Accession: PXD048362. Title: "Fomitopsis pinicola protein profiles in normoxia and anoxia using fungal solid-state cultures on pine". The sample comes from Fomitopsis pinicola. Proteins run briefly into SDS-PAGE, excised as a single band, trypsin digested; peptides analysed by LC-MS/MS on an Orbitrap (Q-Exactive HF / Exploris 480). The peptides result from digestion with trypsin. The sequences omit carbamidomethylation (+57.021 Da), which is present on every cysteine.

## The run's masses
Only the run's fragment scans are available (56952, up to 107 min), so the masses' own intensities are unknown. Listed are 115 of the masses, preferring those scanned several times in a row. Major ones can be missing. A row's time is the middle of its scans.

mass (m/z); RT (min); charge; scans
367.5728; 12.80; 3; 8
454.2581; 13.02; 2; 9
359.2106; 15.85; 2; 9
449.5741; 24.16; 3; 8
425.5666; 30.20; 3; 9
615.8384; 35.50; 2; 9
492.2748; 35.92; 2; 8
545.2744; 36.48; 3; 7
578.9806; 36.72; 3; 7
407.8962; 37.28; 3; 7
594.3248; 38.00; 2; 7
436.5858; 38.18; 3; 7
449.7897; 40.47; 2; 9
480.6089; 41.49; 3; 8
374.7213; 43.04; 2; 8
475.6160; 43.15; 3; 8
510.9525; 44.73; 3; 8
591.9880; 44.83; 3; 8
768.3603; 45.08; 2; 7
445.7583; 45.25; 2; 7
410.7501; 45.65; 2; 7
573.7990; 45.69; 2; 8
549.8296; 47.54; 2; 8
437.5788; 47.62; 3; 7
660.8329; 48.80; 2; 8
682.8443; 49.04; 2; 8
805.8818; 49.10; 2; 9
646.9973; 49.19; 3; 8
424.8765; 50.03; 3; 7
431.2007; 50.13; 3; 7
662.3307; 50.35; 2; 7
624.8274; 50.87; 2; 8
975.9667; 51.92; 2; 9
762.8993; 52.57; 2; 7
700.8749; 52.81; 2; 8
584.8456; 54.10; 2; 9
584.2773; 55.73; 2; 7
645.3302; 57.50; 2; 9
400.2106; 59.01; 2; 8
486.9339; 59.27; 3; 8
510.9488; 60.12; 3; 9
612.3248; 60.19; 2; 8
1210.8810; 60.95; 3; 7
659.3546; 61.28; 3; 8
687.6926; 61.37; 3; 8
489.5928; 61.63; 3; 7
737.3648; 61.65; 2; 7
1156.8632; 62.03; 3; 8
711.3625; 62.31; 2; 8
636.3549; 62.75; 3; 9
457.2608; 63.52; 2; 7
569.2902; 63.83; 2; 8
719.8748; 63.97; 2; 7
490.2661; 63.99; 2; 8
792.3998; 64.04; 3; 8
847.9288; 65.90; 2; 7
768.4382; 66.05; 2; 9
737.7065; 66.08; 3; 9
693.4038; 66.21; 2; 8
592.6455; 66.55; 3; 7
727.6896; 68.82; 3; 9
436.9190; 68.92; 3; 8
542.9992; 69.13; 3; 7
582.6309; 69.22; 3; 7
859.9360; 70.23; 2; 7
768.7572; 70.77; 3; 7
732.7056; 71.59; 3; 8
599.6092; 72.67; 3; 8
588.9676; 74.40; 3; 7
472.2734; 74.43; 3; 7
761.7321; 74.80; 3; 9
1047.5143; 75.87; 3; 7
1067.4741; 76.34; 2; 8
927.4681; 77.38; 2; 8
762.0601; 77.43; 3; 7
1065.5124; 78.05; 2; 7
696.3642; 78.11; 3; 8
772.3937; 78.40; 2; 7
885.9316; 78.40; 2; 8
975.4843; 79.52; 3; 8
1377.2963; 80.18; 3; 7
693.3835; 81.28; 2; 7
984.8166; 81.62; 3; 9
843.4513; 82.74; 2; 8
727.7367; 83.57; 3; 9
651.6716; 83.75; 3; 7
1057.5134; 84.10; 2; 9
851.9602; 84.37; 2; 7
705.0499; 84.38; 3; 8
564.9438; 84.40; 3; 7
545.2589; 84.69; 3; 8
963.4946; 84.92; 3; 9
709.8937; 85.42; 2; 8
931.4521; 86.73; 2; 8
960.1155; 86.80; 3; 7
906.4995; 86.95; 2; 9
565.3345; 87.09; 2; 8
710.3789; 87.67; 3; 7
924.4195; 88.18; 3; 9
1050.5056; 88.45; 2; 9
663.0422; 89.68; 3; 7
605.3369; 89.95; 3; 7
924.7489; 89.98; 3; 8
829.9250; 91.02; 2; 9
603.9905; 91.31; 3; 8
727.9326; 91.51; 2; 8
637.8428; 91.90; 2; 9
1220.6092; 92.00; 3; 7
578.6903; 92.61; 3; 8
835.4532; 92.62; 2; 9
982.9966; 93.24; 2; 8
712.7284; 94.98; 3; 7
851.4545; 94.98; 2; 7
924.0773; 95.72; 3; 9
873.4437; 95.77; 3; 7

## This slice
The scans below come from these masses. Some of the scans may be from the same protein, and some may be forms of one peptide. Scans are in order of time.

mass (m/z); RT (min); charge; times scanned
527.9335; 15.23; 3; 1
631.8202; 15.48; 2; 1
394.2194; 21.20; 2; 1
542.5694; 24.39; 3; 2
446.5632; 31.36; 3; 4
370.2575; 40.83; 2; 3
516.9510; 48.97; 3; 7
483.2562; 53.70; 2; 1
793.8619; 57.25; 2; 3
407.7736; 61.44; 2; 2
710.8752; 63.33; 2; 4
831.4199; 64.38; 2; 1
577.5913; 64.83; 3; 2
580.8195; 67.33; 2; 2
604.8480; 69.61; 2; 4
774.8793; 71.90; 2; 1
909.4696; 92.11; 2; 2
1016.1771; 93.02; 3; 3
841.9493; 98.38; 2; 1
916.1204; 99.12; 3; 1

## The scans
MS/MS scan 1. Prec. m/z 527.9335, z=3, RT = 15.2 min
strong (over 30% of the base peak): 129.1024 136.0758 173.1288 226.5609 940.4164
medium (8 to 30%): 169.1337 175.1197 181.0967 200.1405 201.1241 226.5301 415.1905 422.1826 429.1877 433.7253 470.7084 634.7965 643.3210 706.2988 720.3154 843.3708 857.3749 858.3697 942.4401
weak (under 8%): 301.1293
Candidates:
#1 ISIAKEPHDETGER (0.99)
Fragment matches:
940.4164,y8
173.1288,a2
201.1241,b2
634.7965,y11++
706.2988,y6
181.0967,y3++
422.1826,y7++
470.7084,y8++
843.3708,y7
175.1197,y1

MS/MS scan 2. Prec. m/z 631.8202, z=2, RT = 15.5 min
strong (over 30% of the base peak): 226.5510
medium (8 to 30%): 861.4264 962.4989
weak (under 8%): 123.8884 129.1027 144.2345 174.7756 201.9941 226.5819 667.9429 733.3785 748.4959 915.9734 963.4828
Candidates:
#1 ATQTQESSALAR (0.90)
Fragment matches:
962.4989,y9
861.4264,y8
733.3785,y7

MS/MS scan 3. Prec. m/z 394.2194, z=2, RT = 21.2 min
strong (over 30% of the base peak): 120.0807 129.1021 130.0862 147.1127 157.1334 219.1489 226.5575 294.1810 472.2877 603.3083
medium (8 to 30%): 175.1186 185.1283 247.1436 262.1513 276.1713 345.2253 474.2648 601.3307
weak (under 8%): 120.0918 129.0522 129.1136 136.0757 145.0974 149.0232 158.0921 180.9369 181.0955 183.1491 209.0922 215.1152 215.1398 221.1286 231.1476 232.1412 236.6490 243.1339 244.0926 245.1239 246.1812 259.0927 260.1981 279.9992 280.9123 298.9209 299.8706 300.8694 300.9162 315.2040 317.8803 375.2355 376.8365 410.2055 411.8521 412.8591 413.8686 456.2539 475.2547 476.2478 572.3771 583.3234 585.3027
Candidates:
#1 AIEEIGR (0.85)
#2 anything else (0.15)
Fragment matches:
157.1334,a2
603.3083,y5
185.1283,b2
175.1186,y1
474.2648,y4
345.2253,y3
585.3027,y5-H2O
232.1412,y2
158.0921,y1-NH3
129.1136,imm R
215.1152,y2-NH3
456.2539,y4-H2O

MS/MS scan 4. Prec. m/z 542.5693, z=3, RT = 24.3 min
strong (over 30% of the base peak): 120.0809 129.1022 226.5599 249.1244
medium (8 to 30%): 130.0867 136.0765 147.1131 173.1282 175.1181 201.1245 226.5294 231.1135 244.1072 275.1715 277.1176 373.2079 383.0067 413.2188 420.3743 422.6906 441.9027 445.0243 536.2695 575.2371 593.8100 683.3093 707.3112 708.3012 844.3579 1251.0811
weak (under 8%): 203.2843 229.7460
Candidates:
#1 EFTVSAM(ox)HGDMEQK (0.90)
Fragment matches:
249.1244,a2
129.1022,y1-H2O
120.0809,imm F
575.2371,y10++
147.1131,y1
707.3112,y6
275.1715,y2
844.3579,y7
422.6906,y7++
130.0867,y1-NH3
277.1176,b2

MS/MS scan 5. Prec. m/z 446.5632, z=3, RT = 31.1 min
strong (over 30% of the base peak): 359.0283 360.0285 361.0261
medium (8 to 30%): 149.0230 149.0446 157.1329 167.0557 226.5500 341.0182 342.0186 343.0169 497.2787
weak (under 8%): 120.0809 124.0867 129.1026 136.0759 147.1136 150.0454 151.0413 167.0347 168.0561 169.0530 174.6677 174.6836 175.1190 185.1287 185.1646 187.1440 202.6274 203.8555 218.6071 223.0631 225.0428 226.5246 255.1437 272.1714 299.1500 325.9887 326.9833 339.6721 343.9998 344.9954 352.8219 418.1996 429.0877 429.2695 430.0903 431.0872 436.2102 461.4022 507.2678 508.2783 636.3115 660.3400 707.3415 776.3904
Candidates: not identified

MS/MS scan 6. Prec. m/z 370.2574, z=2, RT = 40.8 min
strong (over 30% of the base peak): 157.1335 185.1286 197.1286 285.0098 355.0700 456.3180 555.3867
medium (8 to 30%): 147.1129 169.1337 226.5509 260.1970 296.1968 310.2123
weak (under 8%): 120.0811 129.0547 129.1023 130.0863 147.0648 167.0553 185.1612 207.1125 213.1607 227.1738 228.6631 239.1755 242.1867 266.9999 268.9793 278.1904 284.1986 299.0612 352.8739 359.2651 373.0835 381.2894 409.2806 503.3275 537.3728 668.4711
Candidates:
#1 AIVPVIK (0.99)
Fragment matches:
157.1335,a2
456.3180,y4
185.1286,b2
555.3867,y5
197.1286,int. VP
260.1970,y2
310.2123,int. IVP
169.1337,int. VP-CO
296.1968,int. VPV
147.1129,y1
228.6631,y4++
129.1023,y1-H2O
409.2806,int. IVPV
359.2651,y3
242.1867,y2-H2O
213.1607,int. IV
130.0863,y1-NH3
668.4711,y6
284.1986,b3

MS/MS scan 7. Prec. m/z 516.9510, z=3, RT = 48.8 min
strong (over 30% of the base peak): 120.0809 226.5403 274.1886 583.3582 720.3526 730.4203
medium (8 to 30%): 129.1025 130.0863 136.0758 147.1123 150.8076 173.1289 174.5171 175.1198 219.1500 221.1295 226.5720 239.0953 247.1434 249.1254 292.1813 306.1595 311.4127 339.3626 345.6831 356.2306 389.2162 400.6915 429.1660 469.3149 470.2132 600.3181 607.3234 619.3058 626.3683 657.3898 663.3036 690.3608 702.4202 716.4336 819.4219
Candidates:
#1 KGVAINFVTTEDVR (0.99)
Fragment matches:
120.0809,imm F
720.3526,y6
274.1886,y2
730.4203,b7
583.3582,b6
175.1198,y1
619.3058,y5
819.4219,y7
219.1500,int. FV-CO
469.3149,b5
389.2162,y3
356.2306,b4
247.1434,int. FV
292.1813,b6++

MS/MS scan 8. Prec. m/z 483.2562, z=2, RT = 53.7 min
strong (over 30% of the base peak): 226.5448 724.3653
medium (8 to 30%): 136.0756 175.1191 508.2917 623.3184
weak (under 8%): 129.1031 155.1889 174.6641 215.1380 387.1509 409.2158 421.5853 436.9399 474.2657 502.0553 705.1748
Candidates:
#1 GAITDVFSR (0.99)
Fragment matches:
724.3653,y6
623.3184,y5
175.1191,y1
508.2917,y4
409.2158,y3

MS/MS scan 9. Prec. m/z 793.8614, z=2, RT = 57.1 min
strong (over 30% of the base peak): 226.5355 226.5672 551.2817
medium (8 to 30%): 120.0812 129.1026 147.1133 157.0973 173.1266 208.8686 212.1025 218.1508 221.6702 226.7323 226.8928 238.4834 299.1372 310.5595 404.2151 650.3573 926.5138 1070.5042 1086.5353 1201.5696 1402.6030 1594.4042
Candidates:
#1 SPNSDCYIVFGEAK (0.99)
Fragment matches:
551.2817,y5
218.1508,y2
1086.5353,y9
157.0973,a2
650.3573,y6
129.1026,y1-H2O
404.2151,y4
120.0812,imm F
147.1133,y1
212.1025,int. PN
299.1372,b3
1201.5696,y10
926.5138,y8

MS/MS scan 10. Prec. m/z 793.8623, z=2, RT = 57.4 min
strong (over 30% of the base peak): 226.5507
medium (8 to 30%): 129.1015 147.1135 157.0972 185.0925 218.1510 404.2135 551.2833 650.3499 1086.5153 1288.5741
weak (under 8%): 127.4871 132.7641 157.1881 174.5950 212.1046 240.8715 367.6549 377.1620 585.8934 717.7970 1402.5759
The same precursor as scan 9 and at about the same time. The peaks in common include scan 9's y1, y2, y4, y5, y6 and y9.
Candidates:
#1 SPNSDCYIVFGEAK (0.99)
Fragment matches:
551.2833,y5
185.0925,b2
218.1510,y2
650.3499,y6
129.1015,y1-H2O
1288.5741,y11
157.0972,a2
147.1135,y1
404.2135,y4
1086.5153,y9

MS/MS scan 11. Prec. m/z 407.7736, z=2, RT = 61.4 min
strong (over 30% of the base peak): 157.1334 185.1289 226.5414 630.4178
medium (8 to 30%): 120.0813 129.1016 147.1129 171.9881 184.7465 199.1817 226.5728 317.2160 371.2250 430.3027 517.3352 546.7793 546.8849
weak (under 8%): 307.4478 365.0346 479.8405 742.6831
Candidates:
#1 ALLSLGLK (0.95)
Fragment matches:
157.1334,a2
630.4178,y6
185.1289,b2
517.3352,y5
147.1129,y1
317.2160,y3
430.3027,y4
129.1016,y1-H2O

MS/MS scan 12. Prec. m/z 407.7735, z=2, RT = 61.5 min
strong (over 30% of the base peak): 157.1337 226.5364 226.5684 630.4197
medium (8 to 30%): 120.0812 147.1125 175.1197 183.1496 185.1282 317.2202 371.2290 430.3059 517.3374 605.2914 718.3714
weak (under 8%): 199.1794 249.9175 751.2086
The same precursor as scan 11 and at about the same time. The peaks in common include that scan's b2, y1, y3, y4, y5 and y6.
Candidates:
#1 ALLSLGLK (0.95)
Fragment matches:
157.1337,a2
630.4197,y6
517.3374,y5
185.1282,b2
430.3059,y4
147.1125,y1
371.2290,int. LSLG
317.2202,y3

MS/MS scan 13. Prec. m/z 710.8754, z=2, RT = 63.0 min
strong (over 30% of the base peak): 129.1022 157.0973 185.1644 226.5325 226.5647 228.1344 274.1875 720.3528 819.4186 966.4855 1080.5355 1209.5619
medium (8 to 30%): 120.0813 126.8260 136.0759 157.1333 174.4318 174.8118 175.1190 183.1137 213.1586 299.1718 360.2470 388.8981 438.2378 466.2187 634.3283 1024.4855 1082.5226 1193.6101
Against scan 7, the neutral mass is about 128.09 Da lighter. The peaks in common include that scan's y1, y2, y6 and y7. Shifted by that mass: that scan's b4 to 228.1344 (b3 here).
Candidates:
#1 GVAINFVTTEDVR (0.99)
Fragment matches:
1080.5355,y9
228.1344,b3
720.3528,y6
274.1875,y2
966.4855,y8
819.4186,y7
157.0973,b2
129.1022,a2
175.1190,y1
120.0813,imm F
438.2378,b5-NH3
1193.6101,y10
299.1718,int. AIN

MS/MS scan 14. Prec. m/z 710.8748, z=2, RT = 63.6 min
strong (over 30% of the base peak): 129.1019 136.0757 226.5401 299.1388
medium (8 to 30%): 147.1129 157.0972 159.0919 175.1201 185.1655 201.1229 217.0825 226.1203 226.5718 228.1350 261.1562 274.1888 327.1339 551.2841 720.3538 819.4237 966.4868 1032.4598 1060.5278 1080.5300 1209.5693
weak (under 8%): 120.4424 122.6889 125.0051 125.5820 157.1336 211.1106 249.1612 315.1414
Same precursor as scan 13. The peaks in common include scan 13's b2, b3, y1, y2, y6, y7, y8 and y9.
Candidates:
#1 GVAINFVTTEDVR (0.99)
Fragment matches:
129.1019,a2
1080.5300,y9
228.1350,b3
720.3538,y6
157.0972,b2
819.4237,y7
966.4868,y8
175.1201,y1
274.1888,y2

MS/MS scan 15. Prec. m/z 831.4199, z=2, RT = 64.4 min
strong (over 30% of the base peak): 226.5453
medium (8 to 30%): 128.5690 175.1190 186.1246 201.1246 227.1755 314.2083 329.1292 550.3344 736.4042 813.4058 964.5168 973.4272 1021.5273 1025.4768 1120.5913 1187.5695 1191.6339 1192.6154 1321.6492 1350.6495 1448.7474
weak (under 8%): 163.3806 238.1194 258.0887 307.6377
Candidates:
#1 NVPCAVGEVGEIYVR (0.99)
Fragment matches:
1021.5273,y9
329.1292,int. PCA
1448.7474,y13
1191.6339,y11
175.1190,y1
1120.5913,y10
186.1246,a2
964.5168,y8
550.3344,y4
736.4042,y6

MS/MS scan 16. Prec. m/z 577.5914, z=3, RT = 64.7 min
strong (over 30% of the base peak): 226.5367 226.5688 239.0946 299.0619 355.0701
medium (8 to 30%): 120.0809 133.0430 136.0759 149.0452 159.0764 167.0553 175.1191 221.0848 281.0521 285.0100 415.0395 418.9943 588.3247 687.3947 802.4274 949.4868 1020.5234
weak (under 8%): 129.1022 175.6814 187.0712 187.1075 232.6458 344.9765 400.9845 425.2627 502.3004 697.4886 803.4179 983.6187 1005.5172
Candidates:
#1 DACGSGYAFDVYLHR (0.99)
Fragment matches:
136.0759,imm Y
159.0764,a2
133.0430,imm C(cam)
120.0809,imm F
802.4274,y6
1020.5234,y8
175.1191,y1
687.3947,y5
949.4868,y7
588.3247,y4
187.0712,b2
425.2627,y3

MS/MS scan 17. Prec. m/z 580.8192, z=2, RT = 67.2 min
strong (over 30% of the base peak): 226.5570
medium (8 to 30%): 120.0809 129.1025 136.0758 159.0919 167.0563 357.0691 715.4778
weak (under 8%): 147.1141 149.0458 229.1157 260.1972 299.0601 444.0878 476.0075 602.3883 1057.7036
Candidates:
#1 GDSWIIQTIK (0.90)
Fragment matches:
129.1025,y1-H2O
159.0919,imm W
715.4778,y6
602.3883,y5
147.1141,y1
260.1972,y2

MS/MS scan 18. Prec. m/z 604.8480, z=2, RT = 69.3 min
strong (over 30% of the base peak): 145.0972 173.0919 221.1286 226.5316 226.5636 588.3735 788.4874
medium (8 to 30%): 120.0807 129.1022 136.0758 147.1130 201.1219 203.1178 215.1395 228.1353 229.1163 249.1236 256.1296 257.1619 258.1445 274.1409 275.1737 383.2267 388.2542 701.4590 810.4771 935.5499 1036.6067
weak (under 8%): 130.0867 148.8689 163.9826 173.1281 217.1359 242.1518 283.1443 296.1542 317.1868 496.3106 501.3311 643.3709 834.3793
Candidates:
#1 TATFSISILQK (0.99)
Fragment matches:
145.0972,a2
173.0919,b2
788.4874,y7
221.1286,int. TF-CO
588.3735,y5
120.0807,imm F
388.2542,y3
935.5499,y8
258.1445,y2-NH3
129.1022,y1-H2O
256.1296,b3-H2O
1036.6067,y9
147.1130,y1
274.1409,b3
701.4590,y6
249.1236,int. TF
257.1619,y2-H2O
275.1737,y2
201.1219,int. SI
173.1281,int. SI-CO
501.3311,y4
242.1518,int. LQ
130.0867,y1-NH3

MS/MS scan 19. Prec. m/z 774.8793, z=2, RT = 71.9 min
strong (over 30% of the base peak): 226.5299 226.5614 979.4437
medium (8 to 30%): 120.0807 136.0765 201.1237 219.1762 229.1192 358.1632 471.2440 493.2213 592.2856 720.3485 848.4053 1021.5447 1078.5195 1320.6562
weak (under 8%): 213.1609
Candidates:
#1 DIELVMQQVGCTR (0.99)
Fragment matches:
979.4437,y8
201.1237,a2
358.1632,b3
1078.5195,y9
471.2440,b4
848.4053,y7
229.1192,b2
493.2213,y4
592.2856,y5
720.3485,y6
1320.6562,y11
213.1609,int. LV

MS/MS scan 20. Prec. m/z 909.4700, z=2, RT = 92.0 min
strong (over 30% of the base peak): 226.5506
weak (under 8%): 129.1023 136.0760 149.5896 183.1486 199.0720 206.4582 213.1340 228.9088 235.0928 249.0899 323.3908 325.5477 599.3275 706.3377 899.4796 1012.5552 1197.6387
Candidates:
#1 VLKESGGDLINAIMAASE (0.60)
#2 anything else (0.40)
Fragment matches:
599.3275,b12++
899.4796,b9
1197.6387,b12
235.0928,y2
1012.5552,b10

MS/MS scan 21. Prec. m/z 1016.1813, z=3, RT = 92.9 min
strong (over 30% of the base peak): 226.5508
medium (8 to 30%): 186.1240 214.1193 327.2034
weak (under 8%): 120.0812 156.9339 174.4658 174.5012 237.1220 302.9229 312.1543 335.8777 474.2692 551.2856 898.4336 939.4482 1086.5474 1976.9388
Candidates:
#1 NVLFVIATPDVYKSPNSDCYIVFGEAK (0.90)
Fragment matches:
214.1193,b2
327.2034,b3
186.1240,a2
474.2692,b4
551.2856,y5
939.4482,y16++
120.0812,imm F
1086.5474,y9
1976.9388,y17
312.1543,int. PDV

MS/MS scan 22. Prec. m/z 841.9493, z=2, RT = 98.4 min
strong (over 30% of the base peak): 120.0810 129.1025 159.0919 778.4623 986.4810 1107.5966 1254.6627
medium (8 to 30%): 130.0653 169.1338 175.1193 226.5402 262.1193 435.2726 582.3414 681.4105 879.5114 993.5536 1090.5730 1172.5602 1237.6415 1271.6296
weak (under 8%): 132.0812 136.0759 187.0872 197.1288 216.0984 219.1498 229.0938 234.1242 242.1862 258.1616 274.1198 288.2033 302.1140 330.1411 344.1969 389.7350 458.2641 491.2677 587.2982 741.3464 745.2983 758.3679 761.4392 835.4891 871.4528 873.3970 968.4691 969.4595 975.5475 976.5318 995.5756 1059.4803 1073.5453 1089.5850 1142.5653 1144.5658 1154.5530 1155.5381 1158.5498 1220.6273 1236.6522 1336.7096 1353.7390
Candidates: no reliable match
Several fragments fit a peptide of similar m/z: IKTDEGNLDWVFNNTPVFFIR (3+), giving y1 175.1193, b2 242.1862, y2 288.2033, y3 435.2726, b4 458.2641, y4 582.3414, y5 681.4105, b7 758.3679, y6 778.4623, b8 871.4528, y7 879.5114, b9 986.4810, y8 993.5536, y9 1107.5966, b10 1172.5602, y10 1254.6627, b11 1271.6296, y11 1353.7390

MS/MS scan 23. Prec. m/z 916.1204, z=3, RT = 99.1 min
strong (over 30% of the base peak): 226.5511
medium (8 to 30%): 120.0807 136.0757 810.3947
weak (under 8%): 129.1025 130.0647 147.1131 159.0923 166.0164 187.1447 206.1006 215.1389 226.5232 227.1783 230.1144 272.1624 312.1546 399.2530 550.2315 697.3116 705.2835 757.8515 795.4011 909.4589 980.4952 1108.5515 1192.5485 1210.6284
Candidates:
#1 LDTLCDLYETVTITQAVIFCNTR (0.90)
Fragment matches:
120.0807,imm F
136.0757,imm Y
810.3947,y6
980.4952,y8
1108.5515,y9
909.4589,y7
697.3116,y5
550.2315,y4
312.1546,b3-H2O

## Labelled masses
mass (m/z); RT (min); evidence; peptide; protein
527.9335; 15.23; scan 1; ISIAKEPHDETGER; K Homology domain-containing protein (S8EKQ7)
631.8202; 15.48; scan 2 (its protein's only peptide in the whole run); ATQTQESSALAR; Sacsin/Nov domain-containing protein (S8ELB9) (rests on one peptide)
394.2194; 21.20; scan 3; AIEEIGR; K Homology domain-containing protein (S8EKQ7)
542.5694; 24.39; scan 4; EFTVSAM(ox)HGDMEQK; ATP-dependent RNA helicase eIF4A (A0A165RZL3)
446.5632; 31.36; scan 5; unknown; -
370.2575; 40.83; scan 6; AIVPVIK; ATP-dependent RNA helicase eIF4A (A0A165RZL3)
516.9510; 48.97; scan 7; KGVAINFVTTEDVR; ATP-dependent RNA helicase eIF4A (A0A165RZL3)
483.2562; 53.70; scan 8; GAITDVFSR; L-aminoadipate-semialdehyde dehydrogenase (S8FG71)
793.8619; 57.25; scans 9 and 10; SPNSDCYIVFGEAK; Nascent polypeptide-associated complex subunit alpha (A0A165P540)
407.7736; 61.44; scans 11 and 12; ALLSLGLK; Nascent polypeptide-associated complex subunit alpha (A0A165P540)
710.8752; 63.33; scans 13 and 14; GVAINFVTTEDVR; ATP-dependent RNA helicase eIF4A (A0A165RZL3)
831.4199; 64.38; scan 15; NVPCAVGEVGEIYVR; L-aminoadipate-semialdehyde dehydrogenase (S8FG71)
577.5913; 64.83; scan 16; DACGSGYAFDVYLHR; NADH dehydrogenase [ubiquinone] flavoprotein 1, mitochondrial (S8DMC4)
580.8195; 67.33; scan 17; GDSWIIQTIK; NADH dehydrogenase [ubiquinone] flavoprotein 1, mitochondrial (S8DMC4)
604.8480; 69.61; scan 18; TATFSISILQK; ATP-dependent RNA helicase eIF4A (A0A165RZL3)
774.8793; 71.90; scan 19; DIELVMQQVGCTR; Nascent polypeptide-associated complex subunit alpha (A0A165P540)
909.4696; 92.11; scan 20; VLKESGGDLINAIMAASE (uncertain); Nascent polypeptide-associated complex subunit alpha (A0A165P540), if the peptide is right
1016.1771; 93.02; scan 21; NVLFVIATPDVYKSPNSDCYIVFGEAK; Nascent polypeptide-associated complex subunit alpha (A0A165P540)
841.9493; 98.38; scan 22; unknown; -
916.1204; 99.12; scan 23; LDTLCDLYETVTITQAVIFCNTR; ATP-dependent RNA helicase eIF4A (A0A165RZL3)

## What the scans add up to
- Scans 1 and 3: 2 peptides of K Homology domain-containing protein (FOMPIDRAFT_1022091, S8EKQ7, Fomitopsis schrenkii). These scans cover residues 171-177 and 270-283 of its 325 residues.
- Scans 4, 6, 7, 13, 14, 18 and 23: 6 peptides of ATP-dependent RNA helicase eIF4A (DAEQUDRAFT_707245, A0A165RZL3, Daedalea quercina). These scans cover residues 54-60, 75-85, 251-273, 287-300 and 360-373 of its 397 residues.
- Scans 8 and 15: 2 peptides of L-aminoadipate-semialdehyde dehydrogenase (FOMPIDRAFT_1166520, S8FG71, Fomitopsis schrenkii). These scans cover residues 274-282 and 652-666 of its 1417 residues.
- Scans 9, 10, 11, 12, 19 and 21: 4 peptides of Nascent polypeptide-associated complex subunit alpha (DAEQUDRAFT_812638, A0A165P540, Daedalea quercina). These scans cover residues 57-64, 79-105 and 167-179 of its 202 residues. Scan 20 may belong here too.
- Scans 16 and 17: 2 peptides of NADH dehydrogenase [ubiquinone] flavoprotein 1, mitochondrial (FOMPIDRAFT_1026132, S8DMC4, Fomitopsis schrenkii). These scans cover residues 74-83 and 190-204 of its 498 residues.